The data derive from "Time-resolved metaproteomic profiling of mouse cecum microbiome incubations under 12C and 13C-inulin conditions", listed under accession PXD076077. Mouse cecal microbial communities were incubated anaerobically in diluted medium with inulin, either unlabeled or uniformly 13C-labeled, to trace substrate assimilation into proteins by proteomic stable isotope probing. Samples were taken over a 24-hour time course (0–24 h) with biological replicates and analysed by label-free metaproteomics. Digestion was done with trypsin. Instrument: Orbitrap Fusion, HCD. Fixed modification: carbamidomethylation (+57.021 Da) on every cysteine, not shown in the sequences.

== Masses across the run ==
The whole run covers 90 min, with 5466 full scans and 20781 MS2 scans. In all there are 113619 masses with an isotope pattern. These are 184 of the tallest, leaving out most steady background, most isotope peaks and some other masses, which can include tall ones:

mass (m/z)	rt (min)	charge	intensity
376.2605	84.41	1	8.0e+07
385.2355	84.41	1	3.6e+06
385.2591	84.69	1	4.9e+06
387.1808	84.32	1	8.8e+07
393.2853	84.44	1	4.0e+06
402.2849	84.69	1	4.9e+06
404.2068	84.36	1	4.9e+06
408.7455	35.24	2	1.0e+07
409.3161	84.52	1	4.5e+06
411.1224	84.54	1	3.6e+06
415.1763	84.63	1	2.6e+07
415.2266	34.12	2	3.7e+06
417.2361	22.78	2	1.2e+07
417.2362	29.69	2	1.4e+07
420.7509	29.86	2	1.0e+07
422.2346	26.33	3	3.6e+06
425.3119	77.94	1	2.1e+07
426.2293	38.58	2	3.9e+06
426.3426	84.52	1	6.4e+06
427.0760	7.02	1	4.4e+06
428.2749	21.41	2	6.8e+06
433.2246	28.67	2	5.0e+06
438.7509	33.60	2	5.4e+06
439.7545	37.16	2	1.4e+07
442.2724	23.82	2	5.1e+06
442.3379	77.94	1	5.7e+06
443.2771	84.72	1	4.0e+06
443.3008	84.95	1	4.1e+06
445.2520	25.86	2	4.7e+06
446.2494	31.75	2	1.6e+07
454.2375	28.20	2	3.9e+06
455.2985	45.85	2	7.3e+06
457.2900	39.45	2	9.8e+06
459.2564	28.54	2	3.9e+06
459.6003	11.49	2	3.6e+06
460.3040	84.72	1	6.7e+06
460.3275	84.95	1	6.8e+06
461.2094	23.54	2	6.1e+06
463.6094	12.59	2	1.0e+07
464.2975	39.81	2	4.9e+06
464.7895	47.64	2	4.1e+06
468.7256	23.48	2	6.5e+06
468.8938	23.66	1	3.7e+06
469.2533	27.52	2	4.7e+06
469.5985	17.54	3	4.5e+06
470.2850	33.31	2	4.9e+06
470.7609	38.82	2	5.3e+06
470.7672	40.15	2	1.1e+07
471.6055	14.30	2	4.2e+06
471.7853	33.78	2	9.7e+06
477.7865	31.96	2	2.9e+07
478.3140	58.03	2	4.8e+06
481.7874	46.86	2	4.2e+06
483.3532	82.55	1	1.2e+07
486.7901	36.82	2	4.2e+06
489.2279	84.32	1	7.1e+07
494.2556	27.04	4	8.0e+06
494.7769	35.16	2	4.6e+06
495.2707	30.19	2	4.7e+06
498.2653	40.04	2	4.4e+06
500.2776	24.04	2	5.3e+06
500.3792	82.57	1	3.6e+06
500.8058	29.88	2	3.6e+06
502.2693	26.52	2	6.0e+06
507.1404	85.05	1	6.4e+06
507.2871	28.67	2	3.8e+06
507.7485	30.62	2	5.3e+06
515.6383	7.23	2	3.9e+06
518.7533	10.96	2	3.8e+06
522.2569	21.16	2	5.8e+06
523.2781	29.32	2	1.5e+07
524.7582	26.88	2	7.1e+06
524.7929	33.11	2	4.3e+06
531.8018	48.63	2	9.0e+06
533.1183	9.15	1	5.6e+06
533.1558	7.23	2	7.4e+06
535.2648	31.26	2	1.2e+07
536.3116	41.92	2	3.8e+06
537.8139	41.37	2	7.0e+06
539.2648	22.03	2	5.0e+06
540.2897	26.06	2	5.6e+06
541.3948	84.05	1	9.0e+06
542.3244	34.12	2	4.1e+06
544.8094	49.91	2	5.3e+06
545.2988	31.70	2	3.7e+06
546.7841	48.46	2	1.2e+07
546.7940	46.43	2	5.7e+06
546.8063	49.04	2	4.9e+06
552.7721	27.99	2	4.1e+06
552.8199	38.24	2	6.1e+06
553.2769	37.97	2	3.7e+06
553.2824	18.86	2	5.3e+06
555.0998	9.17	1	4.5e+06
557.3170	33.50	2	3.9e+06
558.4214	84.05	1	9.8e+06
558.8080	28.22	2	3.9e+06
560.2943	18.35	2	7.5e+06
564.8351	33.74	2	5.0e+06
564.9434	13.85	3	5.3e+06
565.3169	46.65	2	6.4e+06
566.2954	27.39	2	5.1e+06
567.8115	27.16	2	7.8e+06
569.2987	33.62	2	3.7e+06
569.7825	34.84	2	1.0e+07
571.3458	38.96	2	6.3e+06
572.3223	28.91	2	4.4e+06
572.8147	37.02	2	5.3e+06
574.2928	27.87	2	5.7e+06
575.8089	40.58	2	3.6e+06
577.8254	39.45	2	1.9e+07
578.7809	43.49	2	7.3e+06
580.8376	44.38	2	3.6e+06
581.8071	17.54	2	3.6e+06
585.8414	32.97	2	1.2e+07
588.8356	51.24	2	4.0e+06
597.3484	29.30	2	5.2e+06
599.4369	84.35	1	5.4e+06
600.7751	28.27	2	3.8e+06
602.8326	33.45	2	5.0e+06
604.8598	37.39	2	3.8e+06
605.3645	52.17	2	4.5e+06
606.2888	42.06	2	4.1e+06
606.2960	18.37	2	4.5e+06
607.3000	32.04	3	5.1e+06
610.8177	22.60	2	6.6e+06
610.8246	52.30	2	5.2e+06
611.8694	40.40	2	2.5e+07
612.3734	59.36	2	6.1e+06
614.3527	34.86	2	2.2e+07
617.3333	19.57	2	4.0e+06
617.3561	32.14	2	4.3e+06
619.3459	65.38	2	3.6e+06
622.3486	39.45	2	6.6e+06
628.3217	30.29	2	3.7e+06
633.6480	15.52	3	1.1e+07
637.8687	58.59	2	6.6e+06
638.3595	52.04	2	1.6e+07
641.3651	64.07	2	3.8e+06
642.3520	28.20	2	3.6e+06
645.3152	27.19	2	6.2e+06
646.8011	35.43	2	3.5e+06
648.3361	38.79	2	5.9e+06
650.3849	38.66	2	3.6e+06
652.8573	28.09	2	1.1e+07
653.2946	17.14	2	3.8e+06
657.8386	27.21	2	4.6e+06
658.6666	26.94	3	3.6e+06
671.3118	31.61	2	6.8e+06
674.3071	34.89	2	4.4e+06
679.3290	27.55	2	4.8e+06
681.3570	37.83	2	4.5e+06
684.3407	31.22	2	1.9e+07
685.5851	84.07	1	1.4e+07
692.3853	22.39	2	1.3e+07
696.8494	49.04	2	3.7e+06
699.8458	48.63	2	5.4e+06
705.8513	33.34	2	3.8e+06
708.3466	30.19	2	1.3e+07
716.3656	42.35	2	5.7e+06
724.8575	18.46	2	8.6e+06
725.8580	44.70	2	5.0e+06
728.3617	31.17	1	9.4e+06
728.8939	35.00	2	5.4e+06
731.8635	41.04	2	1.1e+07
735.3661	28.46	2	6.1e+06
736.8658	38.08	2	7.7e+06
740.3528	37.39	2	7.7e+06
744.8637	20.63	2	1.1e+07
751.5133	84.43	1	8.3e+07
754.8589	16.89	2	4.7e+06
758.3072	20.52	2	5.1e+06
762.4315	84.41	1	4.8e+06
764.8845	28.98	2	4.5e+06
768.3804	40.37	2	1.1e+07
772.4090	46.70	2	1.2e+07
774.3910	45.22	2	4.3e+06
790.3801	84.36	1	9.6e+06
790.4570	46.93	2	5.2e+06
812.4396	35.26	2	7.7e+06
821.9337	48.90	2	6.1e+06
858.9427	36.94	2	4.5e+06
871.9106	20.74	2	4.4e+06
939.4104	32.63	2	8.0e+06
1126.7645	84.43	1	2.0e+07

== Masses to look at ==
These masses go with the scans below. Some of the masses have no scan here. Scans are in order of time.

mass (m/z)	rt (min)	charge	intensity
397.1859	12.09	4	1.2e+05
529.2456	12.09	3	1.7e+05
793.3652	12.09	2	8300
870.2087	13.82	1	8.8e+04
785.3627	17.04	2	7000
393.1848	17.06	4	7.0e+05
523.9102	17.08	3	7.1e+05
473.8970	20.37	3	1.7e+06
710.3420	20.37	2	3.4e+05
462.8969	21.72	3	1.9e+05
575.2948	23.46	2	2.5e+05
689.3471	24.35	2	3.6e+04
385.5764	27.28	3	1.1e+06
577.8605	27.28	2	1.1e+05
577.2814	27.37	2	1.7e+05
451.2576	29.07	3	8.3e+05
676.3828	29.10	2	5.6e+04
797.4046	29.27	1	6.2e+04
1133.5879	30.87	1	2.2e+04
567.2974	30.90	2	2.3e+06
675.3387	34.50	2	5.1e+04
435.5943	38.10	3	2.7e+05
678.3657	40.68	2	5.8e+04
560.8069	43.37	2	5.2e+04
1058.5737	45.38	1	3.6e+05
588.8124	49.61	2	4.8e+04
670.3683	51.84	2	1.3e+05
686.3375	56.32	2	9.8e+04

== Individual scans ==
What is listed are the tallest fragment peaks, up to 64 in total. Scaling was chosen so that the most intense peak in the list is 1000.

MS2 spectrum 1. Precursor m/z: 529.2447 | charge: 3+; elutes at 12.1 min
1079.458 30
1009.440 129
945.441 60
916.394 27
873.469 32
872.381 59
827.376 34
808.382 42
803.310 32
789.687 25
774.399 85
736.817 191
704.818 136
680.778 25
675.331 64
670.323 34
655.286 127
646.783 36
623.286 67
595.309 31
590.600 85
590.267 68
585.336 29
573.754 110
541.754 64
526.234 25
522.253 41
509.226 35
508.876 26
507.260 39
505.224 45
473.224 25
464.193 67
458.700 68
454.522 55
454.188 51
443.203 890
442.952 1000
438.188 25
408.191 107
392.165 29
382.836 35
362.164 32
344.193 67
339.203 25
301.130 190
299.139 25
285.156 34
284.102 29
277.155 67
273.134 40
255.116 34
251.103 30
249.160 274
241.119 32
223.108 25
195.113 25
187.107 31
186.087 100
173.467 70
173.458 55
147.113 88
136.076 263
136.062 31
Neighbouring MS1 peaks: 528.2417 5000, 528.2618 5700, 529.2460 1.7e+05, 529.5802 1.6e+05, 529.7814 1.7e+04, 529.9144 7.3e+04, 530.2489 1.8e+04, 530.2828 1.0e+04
Assigned peaks:
m/z 147.11: y1 +K
m/z 408.19: y4 +GGM[Oxidation]
m/z 507.26: y5 +V
m/z 670.32: y6 +Y
m/z 872.38: y8 +SD
m/z 1009.44: y9 +H
m/z 505.22: y9^2
m/z 573.75: y10^2 +H
m/z 382.84: y10^3
m/z 655.29: y11^2 +Y
m/z 736.82: y12^2 +Y
m/z 277.16: b2 +IY
m/z 916.39: b7
m/z 458.70: b7^2
m/z 1079.46: b8 +Y
m/z 646.78: b11^2 +VGG
m/z 344.19: y4-CH4SO
m/z 808.38: y8-CH4SO
m/z 945.44: y9-CH4SO
m/z 473.22: y9-CH4SO^2
m/z 541.75: y10-CH4SO^2
m/z 623.29: y11-CH4SO^2
m/z 704.82: y12-CH4SO^2
m/z 249.16: a2
m/z 438.19: int YHH
m/z 464.19: int YYH
m/z 136.08: Y immonium
Best hit: IYYHHSDYVGGM[Oxidation]K
Chance of being right: 90%

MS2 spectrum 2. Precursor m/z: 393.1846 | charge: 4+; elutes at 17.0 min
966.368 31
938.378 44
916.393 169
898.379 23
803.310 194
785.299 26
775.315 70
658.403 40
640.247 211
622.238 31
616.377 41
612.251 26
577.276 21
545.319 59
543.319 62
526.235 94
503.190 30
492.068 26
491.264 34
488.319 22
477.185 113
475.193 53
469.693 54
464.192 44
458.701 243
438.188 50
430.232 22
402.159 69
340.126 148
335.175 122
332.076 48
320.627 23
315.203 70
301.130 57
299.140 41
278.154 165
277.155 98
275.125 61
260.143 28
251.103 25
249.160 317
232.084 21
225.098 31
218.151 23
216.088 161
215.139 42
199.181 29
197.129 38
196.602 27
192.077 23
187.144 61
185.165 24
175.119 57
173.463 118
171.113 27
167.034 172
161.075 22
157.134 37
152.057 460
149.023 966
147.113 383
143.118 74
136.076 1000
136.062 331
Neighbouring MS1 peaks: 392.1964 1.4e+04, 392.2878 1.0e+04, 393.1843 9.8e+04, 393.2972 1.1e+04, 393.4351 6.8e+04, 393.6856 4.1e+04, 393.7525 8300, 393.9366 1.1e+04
Against scan 1, this peptide measures about 16.00 Da lighter. The peaks in common include that scan's b2, b7, b7^2 and y1. Moved by the same mass: scan 1's y5 to 491.26.
Assigned peaks:
m/z 147.11: y1 +K
m/z 278.15: y2 +M
m/z 335.18: y3 +G
m/z 196.60: y4^2 +G
m/z 491.26: y5 +V
m/z 277.16: b2 +IY
m/z 577.28: b4 +YH
m/z 916.39: b7 +HSD
m/z 458.70: b7^2
m/z 260.14: y2-H2O
m/z 898.38: b7-H2O
m/z 249.16: a2
m/z 340.13: int HSD
m/z 438.19: int YHH
m/z 464.19: int YYH
m/z 477.19: int HHSD
m/z 503.19: int HSDY
m/z 136.08: Y immonium
Best hit: IYYHHSDYVGGMK
Chance of being right: 99%

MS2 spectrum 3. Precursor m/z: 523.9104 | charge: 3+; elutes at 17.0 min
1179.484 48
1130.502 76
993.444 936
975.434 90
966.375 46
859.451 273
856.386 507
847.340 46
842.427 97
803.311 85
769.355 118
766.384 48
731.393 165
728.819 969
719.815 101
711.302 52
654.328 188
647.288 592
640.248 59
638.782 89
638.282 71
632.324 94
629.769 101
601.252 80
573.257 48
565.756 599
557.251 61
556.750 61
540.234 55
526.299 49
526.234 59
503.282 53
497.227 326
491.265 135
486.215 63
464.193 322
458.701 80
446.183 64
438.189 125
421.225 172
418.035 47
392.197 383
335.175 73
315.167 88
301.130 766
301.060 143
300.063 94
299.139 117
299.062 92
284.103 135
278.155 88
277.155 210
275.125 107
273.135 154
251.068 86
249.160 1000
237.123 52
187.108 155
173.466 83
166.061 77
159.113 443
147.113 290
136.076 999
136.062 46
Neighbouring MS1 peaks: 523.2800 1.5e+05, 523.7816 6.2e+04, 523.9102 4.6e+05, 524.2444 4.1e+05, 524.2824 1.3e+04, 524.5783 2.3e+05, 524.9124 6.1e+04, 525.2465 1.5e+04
The same neutral mass as scan 2, in a different charge state and at about the same time. Recurring here: that scan's b2, b7^2, y1, y2, y3 and y5.
Assigned peaks:
m/z 147.11: y1 +K
m/z 278.16: y2 +M
m/z 335.18: y3 +G
m/z 392.20: y4 +G
m/z 491.27: y5 +V
m/z 654.33: y6 +Y
m/z 769.36: y7 +D
m/z 856.39: y8 +S
m/z 993.44: y9 +H
m/z 497.23: y9^2
m/z 1130.50: y10 +H
m/z 565.76: y10^2
m/z 647.29: y11^2 +Y
m/z 728.82: y12^2 +Y
m/z 486.22: y12^3
m/z 277.16: b2 +IY
m/z 458.70: b7^2
m/z 540.23: b8^2 +Y
m/z 975.43: y9-H2O
m/z 556.75: y10-H2O^2
m/z 638.28: y11-H2O^2
m/z 719.82: y12-H2O^2
m/z 249.16: a2
m/z 273.14: int YH-CO
m/z 275.13: int HH
m/z 301.13: int YH
m/z 438.19: int YHH
m/z 464.19: int YYH
m/z 601.25: int YYHH
m/z 136.08: Y immonium
m/z 557.25: y10-H2O^2 isotope
m/z 638.78: y11-H2O^2 isotope
Best hit: IYYHHSDYVGGMK
Chance of being right: 99%

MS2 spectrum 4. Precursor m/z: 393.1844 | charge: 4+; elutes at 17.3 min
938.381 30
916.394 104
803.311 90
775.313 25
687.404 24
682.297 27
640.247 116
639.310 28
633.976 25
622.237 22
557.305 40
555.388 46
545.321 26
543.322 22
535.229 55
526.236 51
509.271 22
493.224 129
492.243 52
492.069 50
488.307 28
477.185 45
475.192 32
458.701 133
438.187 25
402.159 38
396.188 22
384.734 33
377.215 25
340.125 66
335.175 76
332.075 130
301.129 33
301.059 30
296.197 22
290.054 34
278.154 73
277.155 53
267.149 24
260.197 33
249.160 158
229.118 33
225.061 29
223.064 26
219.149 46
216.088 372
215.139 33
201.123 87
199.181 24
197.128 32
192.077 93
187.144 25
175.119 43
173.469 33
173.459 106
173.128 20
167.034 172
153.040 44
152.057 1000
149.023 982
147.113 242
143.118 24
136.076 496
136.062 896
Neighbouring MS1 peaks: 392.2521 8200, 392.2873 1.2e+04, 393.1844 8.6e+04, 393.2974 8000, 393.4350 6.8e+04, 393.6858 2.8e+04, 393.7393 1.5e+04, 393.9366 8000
The same precursor as scan 2 and at about the same time. Shared peaks include that scan's b2, b7, b7^2, y1, y2 and y3.
Assigned peaks:
m/z 147.11: y1 +K
m/z 278.15: y2 +M
m/z 335.18: y3 +G
m/z 277.16: b2 +IY
m/z 916.39: b7
m/z 458.70: b7^2
m/z 249.16: a2
m/z 136.08: Y immonium
Best hit: IYYHHSDYVGGMK
Chance of being right: 60%

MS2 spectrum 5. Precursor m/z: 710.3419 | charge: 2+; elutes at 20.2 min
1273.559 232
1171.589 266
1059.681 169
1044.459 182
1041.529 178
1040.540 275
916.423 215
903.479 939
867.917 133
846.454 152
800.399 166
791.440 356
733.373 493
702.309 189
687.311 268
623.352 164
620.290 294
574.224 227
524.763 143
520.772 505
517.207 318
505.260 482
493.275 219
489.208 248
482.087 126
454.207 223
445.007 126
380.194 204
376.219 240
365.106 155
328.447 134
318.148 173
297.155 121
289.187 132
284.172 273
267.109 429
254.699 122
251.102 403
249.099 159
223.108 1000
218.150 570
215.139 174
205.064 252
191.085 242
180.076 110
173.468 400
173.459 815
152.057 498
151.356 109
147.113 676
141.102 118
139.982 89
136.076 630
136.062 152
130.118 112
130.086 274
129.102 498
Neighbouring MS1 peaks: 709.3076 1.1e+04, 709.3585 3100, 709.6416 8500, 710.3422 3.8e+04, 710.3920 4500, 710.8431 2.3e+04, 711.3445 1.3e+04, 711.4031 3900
Assigned peaks:
m/z 147.11: y1 +K
m/z 218.15: y2 +A
m/z 289.19: y3 +A
m/z 376.22: y4 +S
m/z 505.26: y5 +E
m/z 620.29: y6 +D
m/z 733.37: y7 +L
m/z 846.45: y8 +I
m/z 903.48: y9 +G
m/z 1040.54: y10 +H
m/z 520.77: y10^2
m/z 251.10: b2 +SY
m/z 517.21: b4 +EH
m/z 574.22: b5 +G
m/z 687.31: b6 +I
m/z 800.40: b7 +L
m/z 1044.46: b9 +DE
m/z 1273.56: b12 +SAA
m/z 129.10: y1-H2O
m/z 130.09: y1-NH3
m/z 223.11: a2
m/z 489.21: a4
m/z 249.10: int EH-H2O
m/z 267.11: int EH
m/z 136.08: Y immonium
Best hit: SYEHGILDESAAK
Chance of being right: 99%

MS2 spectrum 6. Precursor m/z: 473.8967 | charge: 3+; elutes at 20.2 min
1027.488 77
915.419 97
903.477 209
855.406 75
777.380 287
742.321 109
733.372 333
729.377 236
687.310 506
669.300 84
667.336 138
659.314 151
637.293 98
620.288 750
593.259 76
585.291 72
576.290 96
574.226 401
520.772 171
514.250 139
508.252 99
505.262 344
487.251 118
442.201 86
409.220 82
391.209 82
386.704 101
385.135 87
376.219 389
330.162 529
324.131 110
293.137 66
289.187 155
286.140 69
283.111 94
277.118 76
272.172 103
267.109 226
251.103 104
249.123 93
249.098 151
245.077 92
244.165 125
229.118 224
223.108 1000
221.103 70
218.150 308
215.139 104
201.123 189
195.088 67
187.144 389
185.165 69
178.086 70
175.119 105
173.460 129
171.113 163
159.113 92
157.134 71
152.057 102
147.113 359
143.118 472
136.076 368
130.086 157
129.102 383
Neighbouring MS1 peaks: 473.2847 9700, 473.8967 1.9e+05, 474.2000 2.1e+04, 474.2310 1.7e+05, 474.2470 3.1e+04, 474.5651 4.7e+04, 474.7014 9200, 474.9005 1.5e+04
Same neutral mass as scan 5, at another charge and at about the same time. Recurring here: scan 5's y2, y3, y4, y5, y6, y7, y9 and y10^2.
Assigned peaks:
m/z 147.11: y1 +K
m/z 218.15: y2 +A
m/z 289.19: y3 +A
m/z 376.22: y4 +S
m/z 505.26: y5 +E
m/z 620.29: y6 +D
m/z 733.37: y7 +L
m/z 903.48: y9 +GI
m/z 520.77: y10^2 +H
m/z 585.29: y11^2 +E
m/z 251.10: b2 +SY
m/z 574.23: b5 +EHG
m/z 687.31: b6 +I
m/z 915.42: b8 +LD
m/z 637.29: b12^2
m/z 129.10: y1-H2O
m/z 130.09: y1-NH3
m/z 201.12: y2-NH3
m/z 487.25: y5-H2O
m/z 576.29: y11-H2O^2
m/z 669.30: b6-H2O
m/z 223.11: a2
m/z 659.31: a6
m/z 143.12: int GI-CO
m/z 171.11: int GI
m/z 195.09: int HG
m/z 229.12: int LD
m/z 245.08: int DE
m/z 249.10: int EH-H2O
m/z 267.11: int EH
m/z 324.13: int EHG
m/z 136.08: Y immonium
Best hit: SYEHGILDESAAK
Chance of being right: 99%

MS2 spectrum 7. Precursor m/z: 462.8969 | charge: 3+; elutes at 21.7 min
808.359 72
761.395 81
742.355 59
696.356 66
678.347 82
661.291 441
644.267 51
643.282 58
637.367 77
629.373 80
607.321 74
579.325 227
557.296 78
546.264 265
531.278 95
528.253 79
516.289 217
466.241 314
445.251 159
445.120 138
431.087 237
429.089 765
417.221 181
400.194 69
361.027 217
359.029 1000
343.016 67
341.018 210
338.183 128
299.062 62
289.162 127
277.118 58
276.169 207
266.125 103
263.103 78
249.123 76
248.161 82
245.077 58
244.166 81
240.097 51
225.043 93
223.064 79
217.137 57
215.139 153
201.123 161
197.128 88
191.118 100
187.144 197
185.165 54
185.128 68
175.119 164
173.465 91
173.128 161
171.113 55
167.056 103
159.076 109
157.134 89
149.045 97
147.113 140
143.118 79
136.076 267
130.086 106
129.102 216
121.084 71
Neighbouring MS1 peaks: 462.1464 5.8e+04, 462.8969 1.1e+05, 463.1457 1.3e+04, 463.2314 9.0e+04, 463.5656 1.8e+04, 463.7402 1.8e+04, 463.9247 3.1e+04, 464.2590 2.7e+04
Assigned peaks:
m/z 175.12: y1 +R
m/z 289.16: y2 +N
m/z 417.22: y3 +Q
m/z 546.26: y4 +E
m/z 661.29: y5 +D
m/z 808.36: y6 +F
m/z 201.12: b2 +SI
m/z 338.18: b3 +H
m/z 466.24: b4 +Q
m/z 579.33: b5 +I
m/z 400.19: y3-NH3
m/z 528.25: y4-H2O
m/z 643.28: y5-H2O
m/z 644.27: y5-NH3
m/z 173.13: a2
Best hit: SIHQIFDEQNR
Chance of being right: 99%

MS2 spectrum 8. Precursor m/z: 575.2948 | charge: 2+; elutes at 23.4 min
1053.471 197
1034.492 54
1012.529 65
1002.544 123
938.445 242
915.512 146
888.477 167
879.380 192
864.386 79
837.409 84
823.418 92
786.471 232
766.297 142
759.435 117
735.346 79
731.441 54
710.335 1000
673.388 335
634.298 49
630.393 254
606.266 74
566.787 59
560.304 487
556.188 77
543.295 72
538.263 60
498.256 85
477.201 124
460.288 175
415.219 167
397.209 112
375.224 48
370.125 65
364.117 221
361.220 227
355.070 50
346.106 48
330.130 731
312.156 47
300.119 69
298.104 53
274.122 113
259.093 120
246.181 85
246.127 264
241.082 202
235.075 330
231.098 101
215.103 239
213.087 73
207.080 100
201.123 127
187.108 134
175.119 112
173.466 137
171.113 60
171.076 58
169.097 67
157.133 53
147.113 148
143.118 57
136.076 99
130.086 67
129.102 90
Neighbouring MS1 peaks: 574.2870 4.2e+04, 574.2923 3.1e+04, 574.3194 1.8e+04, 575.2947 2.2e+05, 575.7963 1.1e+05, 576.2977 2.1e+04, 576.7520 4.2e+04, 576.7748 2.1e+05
Assigned peaks:
m/z 147.11: y1 +K
m/z 560.30: y5
m/z 673.39: y6 +L
m/z 786.47: y7 +L
m/z 915.51: y8 +E
m/z 235.08: b2 +SM[Oxidation]
m/z 364.12: b3 +E
m/z 477.20: b4 +L
m/z 129.10: y1-H2O
m/z 130.09: y1-NH3
m/z 171.08: b2-CH4SO
m/z 300.12: b3-CH4SO
m/z 346.11: b3-H2O
m/z 207.08: a2
m/z 543.30: prec-CH4SO^2
Best hit: SM[Oxidation]ELLADINK
Chance of being right: 99%

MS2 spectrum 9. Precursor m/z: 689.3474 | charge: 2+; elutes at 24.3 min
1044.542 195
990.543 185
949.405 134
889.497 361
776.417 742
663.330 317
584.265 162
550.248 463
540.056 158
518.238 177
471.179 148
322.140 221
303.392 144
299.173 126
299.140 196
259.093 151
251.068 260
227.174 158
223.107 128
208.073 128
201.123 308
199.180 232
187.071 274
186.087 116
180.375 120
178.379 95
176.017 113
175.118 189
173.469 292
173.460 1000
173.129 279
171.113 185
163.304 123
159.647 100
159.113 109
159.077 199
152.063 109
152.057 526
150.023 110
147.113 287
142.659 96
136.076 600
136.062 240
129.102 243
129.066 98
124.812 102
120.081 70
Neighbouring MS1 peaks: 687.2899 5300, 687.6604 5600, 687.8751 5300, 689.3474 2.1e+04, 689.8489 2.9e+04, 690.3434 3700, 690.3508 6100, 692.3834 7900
Assigned peaks:
m/z 147.11: y1 +K
m/z 550.25: y5
m/z 663.33: y6 +L
m/z 776.42: y7 +L
m/z 889.50: y8 +I
m/z 990.54: y9 +T
m/z 187.07: b2 +AD
m/z 129.10: y1-H2O
m/z 471.18: b5-H2O
m/z 584.27: b6-H2O
m/z 159.08: a2
Best hit: ADNSTILLSSNDK
Chance of being right: 99%

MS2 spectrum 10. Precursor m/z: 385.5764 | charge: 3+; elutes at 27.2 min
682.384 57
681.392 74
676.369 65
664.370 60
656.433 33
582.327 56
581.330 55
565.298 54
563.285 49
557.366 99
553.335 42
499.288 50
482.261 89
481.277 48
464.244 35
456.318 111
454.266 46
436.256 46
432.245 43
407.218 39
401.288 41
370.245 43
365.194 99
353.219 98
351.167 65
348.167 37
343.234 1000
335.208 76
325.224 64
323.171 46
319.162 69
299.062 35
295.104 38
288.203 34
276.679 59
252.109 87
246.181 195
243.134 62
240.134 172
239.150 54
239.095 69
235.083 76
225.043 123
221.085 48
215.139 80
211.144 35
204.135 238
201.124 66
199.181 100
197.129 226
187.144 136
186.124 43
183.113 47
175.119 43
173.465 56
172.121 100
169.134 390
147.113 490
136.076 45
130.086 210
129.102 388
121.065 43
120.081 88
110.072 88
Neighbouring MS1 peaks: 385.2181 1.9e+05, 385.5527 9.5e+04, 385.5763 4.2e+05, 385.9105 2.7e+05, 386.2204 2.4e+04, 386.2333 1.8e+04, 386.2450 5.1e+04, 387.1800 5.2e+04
Assigned peaks:
m/z 147.11: y1 +K
m/z 246.18: y2 +V
m/z 343.23: y3 +P
m/z 172.12: y3^2
m/z 456.32: y4 +I
m/z 557.37: y5 +T
m/z 656.43: y6 +V
m/z 370.25: b3 +QKI
m/z 499.29: b4 +E
m/z 129.10: y1-H2O
m/z 130.09: y1-NH3
m/z 325.22: y3-H2O
m/z 239.15: b2-H2O
m/z 240.13: b2-NH3
m/z 120.08: b2-H2O^2
m/z 353.22: b3-NH3
m/z 481.28: b4-H2O
m/z 482.26: b4-NH3
m/z 581.33: b5-NH3
m/z 681.39: b6-H2O
m/z 682.38: b6-NH3
m/z 169.13: int PV-CO
m/z 183.11: int VT-H2O
m/z 187.14: int TI-CO
m/z 197.13: int PV
m/z 201.12: int VT
m/z 211.14: int IP
m/z 215.14: int TI
m/z 243.13: int IE
Best hit: QKIEVTIPVK
Chance of being right: 99%
Looks chimeric with: LINHLMIDGK (3+), giving y2 204.14, y3 319.16, y4 432.25, y5 563.29, y6 676.37

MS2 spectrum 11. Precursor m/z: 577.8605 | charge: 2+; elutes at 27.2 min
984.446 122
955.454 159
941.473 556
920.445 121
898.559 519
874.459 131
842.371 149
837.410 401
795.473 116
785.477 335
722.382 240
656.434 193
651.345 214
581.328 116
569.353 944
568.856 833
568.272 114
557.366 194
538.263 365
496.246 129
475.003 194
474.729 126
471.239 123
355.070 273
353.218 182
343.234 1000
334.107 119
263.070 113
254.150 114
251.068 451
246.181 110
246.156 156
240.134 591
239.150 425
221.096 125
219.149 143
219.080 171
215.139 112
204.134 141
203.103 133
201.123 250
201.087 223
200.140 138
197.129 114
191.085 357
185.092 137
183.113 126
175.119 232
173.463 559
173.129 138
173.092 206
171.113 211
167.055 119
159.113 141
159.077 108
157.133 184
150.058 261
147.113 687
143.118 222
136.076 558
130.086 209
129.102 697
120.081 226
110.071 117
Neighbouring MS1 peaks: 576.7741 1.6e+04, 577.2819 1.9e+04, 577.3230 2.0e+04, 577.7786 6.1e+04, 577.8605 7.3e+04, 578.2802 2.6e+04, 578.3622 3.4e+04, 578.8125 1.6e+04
Same neutral mass as scan 10, at another charge and at about the same time. Recurring here: scan 10's y1, y2, y3, y5 and y6.
Assigned peaks:
m/z 147.11: y1 +K
m/z 246.18: y2 +V
m/z 343.23: y3 +P
m/z 557.37: y5 +TI
m/z 656.43: y6 +V
m/z 785.48: y7 +E
m/z 898.56: y8 +I
m/z 129.10: y1-H2O
m/z 130.09: y1-NH3
m/z 239.15: b2-H2O
m/z 240.13: b2-NH3
m/z 353.22: b3-NH3
m/z 581.33: b5-NH3
m/z 568.86: prec-H2O^2
m/z 569.35: prec-NH3^2
Best hit: QKIEVTIPVK
Chance of being right: 99%

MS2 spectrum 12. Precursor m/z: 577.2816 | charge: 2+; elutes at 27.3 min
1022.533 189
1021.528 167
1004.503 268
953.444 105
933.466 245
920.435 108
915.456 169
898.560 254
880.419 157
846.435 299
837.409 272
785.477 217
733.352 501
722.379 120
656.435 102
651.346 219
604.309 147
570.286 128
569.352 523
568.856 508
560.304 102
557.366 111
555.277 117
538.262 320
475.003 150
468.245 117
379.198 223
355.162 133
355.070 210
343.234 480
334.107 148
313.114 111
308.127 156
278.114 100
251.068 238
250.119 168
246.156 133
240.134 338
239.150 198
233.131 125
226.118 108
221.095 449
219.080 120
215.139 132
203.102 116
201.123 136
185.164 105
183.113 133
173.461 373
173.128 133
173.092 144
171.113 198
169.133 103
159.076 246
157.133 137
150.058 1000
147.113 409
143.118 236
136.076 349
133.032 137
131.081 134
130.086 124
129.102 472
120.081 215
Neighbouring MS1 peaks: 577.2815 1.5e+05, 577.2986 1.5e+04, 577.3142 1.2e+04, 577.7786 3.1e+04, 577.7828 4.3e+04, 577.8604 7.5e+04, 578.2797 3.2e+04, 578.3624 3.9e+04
Assigned peaks:
m/z 150.06: y1 +M
m/z 221.10: y2 +A
m/z 308.13: y3 +S
m/z 379.20: b3 +KYS
m/z 604.31: b5 +PQ
m/z 733.35: b6 +E
m/z 846.44: b7 +I
m/z 933.47: b8 +S
m/z 1004.50: b9 +A
m/z 915.46: b8-H2O
m/z 355.16: int PQE
m/z 468.25: int PQEI
m/z 555.28: int PQEIS
m/z 136.08: Y immonium
Best hit: KYSPQEISAM
Chance of being right: 99%

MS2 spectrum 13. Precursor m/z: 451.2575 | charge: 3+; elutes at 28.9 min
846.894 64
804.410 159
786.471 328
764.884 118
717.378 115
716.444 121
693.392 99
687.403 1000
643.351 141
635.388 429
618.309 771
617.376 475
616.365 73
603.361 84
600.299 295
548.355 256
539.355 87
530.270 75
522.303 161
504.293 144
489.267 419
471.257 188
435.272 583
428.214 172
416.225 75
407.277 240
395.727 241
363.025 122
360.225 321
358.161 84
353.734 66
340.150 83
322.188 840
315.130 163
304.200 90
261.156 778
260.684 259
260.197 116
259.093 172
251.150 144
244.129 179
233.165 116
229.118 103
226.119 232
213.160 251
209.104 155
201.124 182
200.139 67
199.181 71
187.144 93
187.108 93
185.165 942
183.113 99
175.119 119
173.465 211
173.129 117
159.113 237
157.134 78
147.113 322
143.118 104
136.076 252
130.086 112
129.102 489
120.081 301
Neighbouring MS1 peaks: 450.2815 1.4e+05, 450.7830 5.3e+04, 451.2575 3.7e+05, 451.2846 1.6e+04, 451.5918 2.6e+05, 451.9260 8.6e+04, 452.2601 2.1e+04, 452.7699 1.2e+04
Assigned peaks:
m/z 147.11: y1 +K
m/z 261.16: y2 +N
m/z 360.23: y3 +V
m/z 489.27: y4 +E
m/z 618.31: y5 +E
m/z 717.38: y6 +V
m/z 804.41: y7 +S
m/z 322.19: b3 +IAH
m/z 435.27: b4 +L
m/z 548.36: b5 +I
m/z 635.39: b6 +S
m/z 129.10: y1-H2O
m/z 130.09: y1-NH3
m/z 244.13: y2-NH3
m/z 471.26: y4-H2O
m/z 600.30: y5-H2O
m/z 617.38: b6-H2O
m/z 716.44: b7-H2O
m/z 157.13: a2
m/z 407.28: a4
m/z 159.11: int SV-CO
m/z 173.13: int IS-CO
m/z 183.11: int IS-H2O
m/z 187.11: int SV
m/z 201.12: int IS
m/z 209.10: int AH
m/z 229.12: int VE
m/z 251.15: int HL
m/z 259.09: int EE
m/z 340.15: int VEE-H2O
m/z 358.16: int VEE
Best hit: IAHLISVEEVNK
Chance of being right: 99%

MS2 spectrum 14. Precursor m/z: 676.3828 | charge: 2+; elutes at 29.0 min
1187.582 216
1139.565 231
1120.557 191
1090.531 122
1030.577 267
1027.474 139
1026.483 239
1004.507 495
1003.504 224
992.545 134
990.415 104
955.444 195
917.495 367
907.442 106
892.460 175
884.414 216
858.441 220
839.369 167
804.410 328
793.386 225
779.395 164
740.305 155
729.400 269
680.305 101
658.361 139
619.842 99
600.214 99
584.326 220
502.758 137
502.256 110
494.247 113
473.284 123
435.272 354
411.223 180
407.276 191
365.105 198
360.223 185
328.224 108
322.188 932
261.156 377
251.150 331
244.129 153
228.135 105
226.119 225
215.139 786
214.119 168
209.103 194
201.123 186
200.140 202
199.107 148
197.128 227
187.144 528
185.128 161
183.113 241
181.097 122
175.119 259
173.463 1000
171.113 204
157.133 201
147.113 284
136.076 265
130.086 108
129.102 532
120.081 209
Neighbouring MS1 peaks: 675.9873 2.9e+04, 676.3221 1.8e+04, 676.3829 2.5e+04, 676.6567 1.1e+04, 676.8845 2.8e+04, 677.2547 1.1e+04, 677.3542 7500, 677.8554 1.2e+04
The same neutral mass as scan 13, in a different charge state and at about the same time. Recurring here: scan 13's b3, b4, y1, y2, y3 and y7.
Assigned peaks:
m/z 147.11: y1 +K
m/z 261.16: y2 +N
m/z 360.22: y3 +V
m/z 804.41: y7
m/z 917.50: y8 +I
m/z 1030.58: y9 +L
m/z 584.33: y10^2 +H
m/z 619.84: y11^2 +A
m/z 185.13: b2 +IA
m/z 322.19: b3 +H
m/z 435.27: b4 +L
m/z 992.55: b9
m/z 129.10: y1-H2O
m/z 130.09: y1-NH3
m/z 244.13: y2-NH3
m/z 157.13: a2
m/z 407.28: a4
Best hit: IAHLISVEEVNK
Chance of being right: 99%

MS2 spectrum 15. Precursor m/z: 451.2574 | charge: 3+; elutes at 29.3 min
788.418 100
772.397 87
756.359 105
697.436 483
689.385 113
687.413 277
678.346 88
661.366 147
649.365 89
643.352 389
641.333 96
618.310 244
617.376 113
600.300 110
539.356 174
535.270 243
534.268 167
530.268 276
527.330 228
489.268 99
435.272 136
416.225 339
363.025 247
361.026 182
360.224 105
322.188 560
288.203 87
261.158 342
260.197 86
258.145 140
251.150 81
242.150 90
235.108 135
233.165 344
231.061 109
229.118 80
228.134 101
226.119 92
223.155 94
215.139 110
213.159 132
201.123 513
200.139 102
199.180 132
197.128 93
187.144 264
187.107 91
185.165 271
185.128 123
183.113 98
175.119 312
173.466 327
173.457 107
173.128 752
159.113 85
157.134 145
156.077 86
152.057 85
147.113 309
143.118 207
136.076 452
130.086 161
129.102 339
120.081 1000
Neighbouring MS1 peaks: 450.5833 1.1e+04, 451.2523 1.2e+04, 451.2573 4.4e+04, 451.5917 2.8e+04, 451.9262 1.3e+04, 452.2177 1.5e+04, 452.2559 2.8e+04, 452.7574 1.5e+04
The same precursor as scan 13 and at about the same time. Shared peaks include that scan's b3, b4, y1, y2, y3, y4 and y5.
Assigned peaks:
m/z 147.11: y1 +K
m/z 261.16: y2 +N
m/z 360.22: y3 +V
m/z 489.27: y4 +E
m/z 618.31: y5 +E
m/z 185.13: b2 +IA
m/z 322.19: b3 +H
m/z 435.27: b4 +L
m/z 129.10: y1-H2O
m/z 130.09: y1-NH3
m/z 600.30: y5-H2O
m/z 617.38: b6-H2O
m/z 157.13: a2
Best hit: IAHLISVEEVNK
Chance of being right: 99%

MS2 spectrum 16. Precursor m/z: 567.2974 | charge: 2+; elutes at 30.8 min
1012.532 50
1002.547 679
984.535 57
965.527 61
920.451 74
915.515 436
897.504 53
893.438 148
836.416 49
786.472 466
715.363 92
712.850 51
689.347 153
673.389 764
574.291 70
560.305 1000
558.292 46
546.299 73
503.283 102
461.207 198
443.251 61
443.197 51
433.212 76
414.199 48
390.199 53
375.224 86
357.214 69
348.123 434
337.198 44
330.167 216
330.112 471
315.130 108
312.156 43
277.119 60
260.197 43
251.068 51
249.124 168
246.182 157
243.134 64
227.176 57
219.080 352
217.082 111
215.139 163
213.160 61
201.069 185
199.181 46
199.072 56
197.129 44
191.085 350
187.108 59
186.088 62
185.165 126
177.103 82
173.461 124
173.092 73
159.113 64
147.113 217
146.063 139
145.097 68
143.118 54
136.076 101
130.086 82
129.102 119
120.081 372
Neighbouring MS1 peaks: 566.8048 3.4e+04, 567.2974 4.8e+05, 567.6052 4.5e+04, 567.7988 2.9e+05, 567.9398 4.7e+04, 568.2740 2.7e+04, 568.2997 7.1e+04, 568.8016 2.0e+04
Compared with scan 8, the neutral mass is about 15.99 Da lighter. The peaks in common include that scan's y1, y5, y6, y7 and y8. Moved by the same mass: that scan's b2 to 219.08, b3 to 348.12, b4 to 461.21.
Assigned peaks:
m/z 147.11: y1 +K
m/z 560.31: y5
m/z 673.39: y6 +L
m/z 337.20: y6^2
m/z 786.47: y7 +L
m/z 915.52: y8 +E
m/z 219.08: b2 +SM
m/z 348.12: b3 +E
m/z 461.21: b4 +L
m/z 574.29: b5 +L
m/z 129.10: y1-H2O
m/z 130.09: y1-NH3
m/z 357.21: y3-NH3
m/z 897.50: y8-H2O
m/z 201.07: b2-H2O
m/z 330.11: b3-H2O
m/z 443.20: b4-H2O
m/z 191.09: a2
m/z 433.21: a4
m/z 546.30: a5
m/z 558.29: prec-H2O^2
m/z 199.18: int LL-CO
m/z 215.14: int EL-CO
m/z 227.18: int LL
m/z 243.13: int EL
m/z 414.20: int ADIN
Best hit: SMELLADINK
Chance of being right: 95%

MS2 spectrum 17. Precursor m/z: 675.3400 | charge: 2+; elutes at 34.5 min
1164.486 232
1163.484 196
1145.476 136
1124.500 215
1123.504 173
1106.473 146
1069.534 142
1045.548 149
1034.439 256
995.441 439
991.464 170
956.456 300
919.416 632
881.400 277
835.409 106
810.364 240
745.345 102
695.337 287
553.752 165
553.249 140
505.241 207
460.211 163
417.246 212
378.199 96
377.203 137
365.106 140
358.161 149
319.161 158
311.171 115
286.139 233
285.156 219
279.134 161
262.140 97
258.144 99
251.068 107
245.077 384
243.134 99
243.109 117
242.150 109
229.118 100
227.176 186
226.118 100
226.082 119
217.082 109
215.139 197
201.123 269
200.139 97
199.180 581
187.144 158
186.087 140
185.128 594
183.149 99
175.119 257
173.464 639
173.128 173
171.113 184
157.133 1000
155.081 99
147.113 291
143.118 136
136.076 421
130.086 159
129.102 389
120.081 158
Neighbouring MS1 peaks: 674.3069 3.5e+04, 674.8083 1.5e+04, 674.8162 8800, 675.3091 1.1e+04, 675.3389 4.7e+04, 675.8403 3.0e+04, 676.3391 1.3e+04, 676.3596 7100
Assigned peaks:
m/z 175.12: y1 +R
m/z 417.25: y3 +IE
m/z 695.34: y5 +YD
m/z 810.36: y6 +D
m/z 881.40: y7 +A
m/z 995.44: y8 +N
m/z 1123.50: y9 +Q
m/z 227.18: b2 +LL
m/z 1106.47: y9-NH3
m/z 553.25: y9-H2O^2
m/z 199.18: a2
m/z 358.16: int DIE
m/z 136.08: Y immonium
m/z 553.75: y9-H2O^2 isotope
m/z 1124.50: y9 isotope
Best hit: LLQNADYDIER
Chance of being right: 50%
Could also be: LLQNADYDLER (50%)
The I/L forms fit the peaks equally well.
Looks chimeric with: ALEDPTSEWGDK (2+), giving y1 147.11, b2 185.13, y2 262.14, y3 319.16, y4 505.24, y8 919.42, y9 1034.44, y10 1163.48

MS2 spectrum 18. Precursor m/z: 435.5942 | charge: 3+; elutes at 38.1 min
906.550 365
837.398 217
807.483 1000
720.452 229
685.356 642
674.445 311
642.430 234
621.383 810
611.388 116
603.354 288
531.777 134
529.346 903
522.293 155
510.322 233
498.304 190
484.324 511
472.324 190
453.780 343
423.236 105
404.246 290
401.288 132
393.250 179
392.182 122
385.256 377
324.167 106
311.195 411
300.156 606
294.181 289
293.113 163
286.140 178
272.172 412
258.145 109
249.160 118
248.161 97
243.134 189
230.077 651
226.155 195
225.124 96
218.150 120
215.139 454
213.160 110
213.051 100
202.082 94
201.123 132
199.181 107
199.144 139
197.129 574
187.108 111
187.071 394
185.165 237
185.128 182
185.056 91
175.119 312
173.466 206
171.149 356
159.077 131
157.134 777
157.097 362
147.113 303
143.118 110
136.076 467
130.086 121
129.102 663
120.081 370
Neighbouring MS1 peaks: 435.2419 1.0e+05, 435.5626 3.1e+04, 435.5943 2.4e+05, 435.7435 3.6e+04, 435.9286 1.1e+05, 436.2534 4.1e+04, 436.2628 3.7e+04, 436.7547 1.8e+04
Assigned peaks:
m/z 175.12: y1 +R
m/z 272.17: y2 +P
m/z 385.26: y3 +I
m/z 484.32: y4 +V
m/z 621.38: y5 +H
m/z 311.20: y5^2
m/z 720.45: y6 +V
m/z 807.48: y7 +S
m/z 404.25: y7^2
m/z 906.55: y8 +V
m/z 453.78: y8^2
m/z 510.32: y9^2 +L
m/z 603.35: y11^2 +GE
m/z 157.10: b2 +VG
m/z 286.14: b3 +E
m/z 129.10: a2
m/z 258.15: a3
m/z 300.16: int GEL
m/z 324.17: int SVH
m/z 423.24: int VSVH
Best hit: VGELVSVHVIPR
Chance of being right: 99%

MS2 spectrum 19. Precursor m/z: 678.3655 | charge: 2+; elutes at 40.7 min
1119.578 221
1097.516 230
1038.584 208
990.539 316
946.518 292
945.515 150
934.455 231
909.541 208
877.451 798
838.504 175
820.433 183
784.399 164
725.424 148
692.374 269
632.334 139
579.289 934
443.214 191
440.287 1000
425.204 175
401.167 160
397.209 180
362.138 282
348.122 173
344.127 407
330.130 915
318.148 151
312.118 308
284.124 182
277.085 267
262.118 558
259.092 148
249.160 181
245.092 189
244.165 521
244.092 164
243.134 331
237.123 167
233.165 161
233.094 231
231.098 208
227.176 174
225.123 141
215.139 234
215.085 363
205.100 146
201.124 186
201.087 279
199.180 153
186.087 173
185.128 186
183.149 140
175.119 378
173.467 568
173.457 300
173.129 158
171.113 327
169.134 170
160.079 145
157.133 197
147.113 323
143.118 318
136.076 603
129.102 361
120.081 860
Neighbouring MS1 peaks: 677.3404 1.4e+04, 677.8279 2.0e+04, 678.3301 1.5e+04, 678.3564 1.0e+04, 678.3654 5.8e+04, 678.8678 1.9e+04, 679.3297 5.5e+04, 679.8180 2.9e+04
Assigned peaks:
m/z 147.11: y1 +K
m/z 440.29: y4 +PPV
m/z 725.42: y7 +DGL
m/z 838.50: y8 +L
m/z 909.54: y9 +A
m/z 1038.58: y10 +E
m/z 171.11: b2 +AV
m/z 318.15: b3 +M[Oxidation]
m/z 129.10: y1-H2O
m/z 143.12: a2
Best hit: AVM[Oxidation]EALDGLPPVK
Chance of being right: 98%

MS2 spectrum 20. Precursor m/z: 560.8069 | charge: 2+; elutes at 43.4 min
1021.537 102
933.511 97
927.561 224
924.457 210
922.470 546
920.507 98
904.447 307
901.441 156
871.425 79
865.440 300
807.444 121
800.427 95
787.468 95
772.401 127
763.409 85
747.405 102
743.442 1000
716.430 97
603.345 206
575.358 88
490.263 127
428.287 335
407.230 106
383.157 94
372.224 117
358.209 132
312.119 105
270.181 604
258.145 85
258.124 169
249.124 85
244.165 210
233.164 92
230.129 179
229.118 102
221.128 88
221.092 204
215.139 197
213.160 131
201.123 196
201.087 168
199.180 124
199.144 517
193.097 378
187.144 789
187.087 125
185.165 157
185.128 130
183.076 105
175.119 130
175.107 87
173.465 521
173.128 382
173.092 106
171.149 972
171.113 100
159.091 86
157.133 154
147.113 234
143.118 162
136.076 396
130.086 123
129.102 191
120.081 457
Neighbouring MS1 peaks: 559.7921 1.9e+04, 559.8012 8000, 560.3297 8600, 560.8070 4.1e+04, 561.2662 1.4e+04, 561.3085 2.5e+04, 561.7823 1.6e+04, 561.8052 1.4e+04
Assigned peaks:
m/z 147.11: y1 +K
m/z 428.29: y4 +PIA
m/z 575.36: y5 +F
m/z 807.44: y7 +TM
m/z 922.47: y8 +D
m/z 1021.54: y9 +V
m/z 199.14: b2 +VV
m/z 129.10: y1-H2O
m/z 130.09: y1-NH3
m/z 201.12: y2-NH3
m/z 171.15: a2
m/z 120.08: F immonium
Best hit: VVDTMFPIAK
Chance of being right: 95%

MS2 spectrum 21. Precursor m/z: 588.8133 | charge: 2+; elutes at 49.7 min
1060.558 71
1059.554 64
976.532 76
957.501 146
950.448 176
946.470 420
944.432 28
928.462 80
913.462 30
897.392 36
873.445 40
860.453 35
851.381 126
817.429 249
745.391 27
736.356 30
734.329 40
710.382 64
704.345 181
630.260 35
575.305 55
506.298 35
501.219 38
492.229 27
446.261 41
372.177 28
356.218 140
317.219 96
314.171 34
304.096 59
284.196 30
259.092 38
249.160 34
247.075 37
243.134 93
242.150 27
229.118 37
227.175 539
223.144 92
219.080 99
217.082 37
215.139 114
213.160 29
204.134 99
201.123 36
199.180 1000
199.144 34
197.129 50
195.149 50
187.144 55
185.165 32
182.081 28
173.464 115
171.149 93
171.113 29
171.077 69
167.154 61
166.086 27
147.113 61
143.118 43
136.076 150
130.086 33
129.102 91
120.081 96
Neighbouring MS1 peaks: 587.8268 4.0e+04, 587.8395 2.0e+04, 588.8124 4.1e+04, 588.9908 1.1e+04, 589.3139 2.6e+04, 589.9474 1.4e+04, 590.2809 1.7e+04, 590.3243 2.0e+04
Assigned peaks:
m/z 147.11: y1 +K
m/z 492.23: y4 +ETD
m/z 736.36: y6 +MI
m/z 851.38: y7 +D
m/z 950.45: y8 +V
m/z 227.18: b2 +LL
m/z 129.10: y1-H2O
m/z 130.09: y1-NH3
m/z 199.18: a2
Best hit: LLVDMIETDK
Chance of being right: 85%

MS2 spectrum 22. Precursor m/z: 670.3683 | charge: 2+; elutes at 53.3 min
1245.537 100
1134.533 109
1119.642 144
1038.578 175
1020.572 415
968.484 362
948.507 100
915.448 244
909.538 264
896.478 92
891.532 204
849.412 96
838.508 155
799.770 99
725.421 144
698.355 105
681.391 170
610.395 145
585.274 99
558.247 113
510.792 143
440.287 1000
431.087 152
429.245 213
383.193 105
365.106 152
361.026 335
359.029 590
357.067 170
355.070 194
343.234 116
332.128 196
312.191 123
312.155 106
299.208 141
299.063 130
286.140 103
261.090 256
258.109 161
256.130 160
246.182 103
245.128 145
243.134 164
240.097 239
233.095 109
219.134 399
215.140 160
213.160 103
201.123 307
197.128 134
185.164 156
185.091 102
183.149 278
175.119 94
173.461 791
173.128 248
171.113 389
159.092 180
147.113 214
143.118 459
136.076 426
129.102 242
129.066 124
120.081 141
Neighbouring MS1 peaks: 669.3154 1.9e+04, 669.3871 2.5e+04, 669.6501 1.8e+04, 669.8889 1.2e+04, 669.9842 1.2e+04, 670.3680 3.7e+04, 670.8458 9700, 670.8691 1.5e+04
Relative to scan 19, this peptide measures about 15.99 Da lighter. Recurring here: scan 19's b2, y1, y4, y7, y8, y9 and y10.
Assigned peaks:
m/z 147.11: y1 +K
m/z 246.18: y2 +V
m/z 343.23: y3 +P
m/z 440.29: y4 +P
m/z 610.40: y6 +GL
m/z 725.42: y7 +D
m/z 838.51: y8 +L
m/z 909.54: y9 +A
m/z 1038.58: y10 +E
m/z 171.11: b2 +AV
m/z 129.10: y1-H2O
m/z 891.53: y9-H2O
m/z 1020.57: y10-H2O
m/z 510.79: y10-H2O^2
m/z 143.12: a2
m/z 286.14: int LDG
m/z 332.13: int MEA
m/z 383.19: int DGLP
Best hit: AVMEALDGLPPVK
Chance of being right: 99%

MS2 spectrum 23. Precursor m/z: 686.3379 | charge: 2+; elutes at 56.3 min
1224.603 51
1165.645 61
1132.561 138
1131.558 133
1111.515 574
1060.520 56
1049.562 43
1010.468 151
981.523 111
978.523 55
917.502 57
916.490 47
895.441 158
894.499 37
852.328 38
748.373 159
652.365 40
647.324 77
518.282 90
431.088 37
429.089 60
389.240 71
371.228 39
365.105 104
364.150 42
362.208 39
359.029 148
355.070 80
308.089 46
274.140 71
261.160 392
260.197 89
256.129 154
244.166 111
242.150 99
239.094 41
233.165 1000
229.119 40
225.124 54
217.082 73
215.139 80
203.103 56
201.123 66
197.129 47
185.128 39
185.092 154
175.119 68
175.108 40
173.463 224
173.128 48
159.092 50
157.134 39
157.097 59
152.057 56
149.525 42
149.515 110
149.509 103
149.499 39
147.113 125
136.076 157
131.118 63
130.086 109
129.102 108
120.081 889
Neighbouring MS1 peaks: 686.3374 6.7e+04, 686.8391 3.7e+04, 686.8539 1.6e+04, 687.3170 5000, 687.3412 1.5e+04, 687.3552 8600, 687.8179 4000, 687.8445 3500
Assigned peaks:
m/z 147.11: y1 +K
m/z 260.20: y2 +L
m/z 389.24: y3 +E
m/z 518.28: y4 +E
m/z 647.32: y5 +E
m/z 748.37: y6 +T
m/z 895.44: y7 +F
m/z 1010.47: y8 +D
m/z 1111.52: y9 +T
m/z 1224.60: y10 +L
m/z 261.16: b2 +FL
m/z 362.21: b3 +T
m/z 129.10: y1-H2O
m/z 130.09: y1-NH3
m/z 371.23: y3-H2O
m/z 233.17: a2
m/z 197.13: int LT-H2O
m/z 215.14: int LT
m/z 217.08: int TD
m/z 364.15: int TDF
m/z 120.08: F immonium
Best hit: FLTDFTEEELK
Chance of being right: 99%

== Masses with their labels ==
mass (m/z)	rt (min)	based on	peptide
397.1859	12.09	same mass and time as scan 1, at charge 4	IYYHHSDYVGGM[Oxidation]K
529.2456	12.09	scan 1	IYYHHSDYVGGM[Oxidation]K
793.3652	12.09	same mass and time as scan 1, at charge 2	IYYHHSDYVGGM[Oxidation]K
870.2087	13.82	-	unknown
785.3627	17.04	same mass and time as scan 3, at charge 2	IYYHHSDYVGGMK
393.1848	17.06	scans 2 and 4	IYYHHSDYVGGMK
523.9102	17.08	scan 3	IYYHHSDYVGGMK
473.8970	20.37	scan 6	SYEHGILDESAAK
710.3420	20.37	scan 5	SYEHGILDESAAK
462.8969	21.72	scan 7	SIHQIFDEQNR
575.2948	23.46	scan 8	SM[Oxidation]ELLADINK
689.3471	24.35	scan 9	ADNSTILLSSNDK
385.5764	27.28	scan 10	QKIEVTIPVK
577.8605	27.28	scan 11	QKIEVTIPVK
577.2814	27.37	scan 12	KYSPQEISAM
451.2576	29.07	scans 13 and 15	IAHLISVEEVNK
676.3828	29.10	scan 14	IAHLISVEEVNK
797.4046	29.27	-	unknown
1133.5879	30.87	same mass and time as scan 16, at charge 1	SMELLADINK
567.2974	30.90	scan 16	SMELLADINK
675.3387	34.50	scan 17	LLQNADYDIER (I or L uncertain)
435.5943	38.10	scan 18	VGELVSVHVIPR
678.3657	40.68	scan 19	AVM[Oxidation]EALDGLPPVK
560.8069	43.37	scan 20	VVDTMFPIAK
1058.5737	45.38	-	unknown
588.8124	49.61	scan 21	LLVDMIETDK
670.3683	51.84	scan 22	AVMEALDGLPPVK
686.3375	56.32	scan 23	FLTDFTEEELK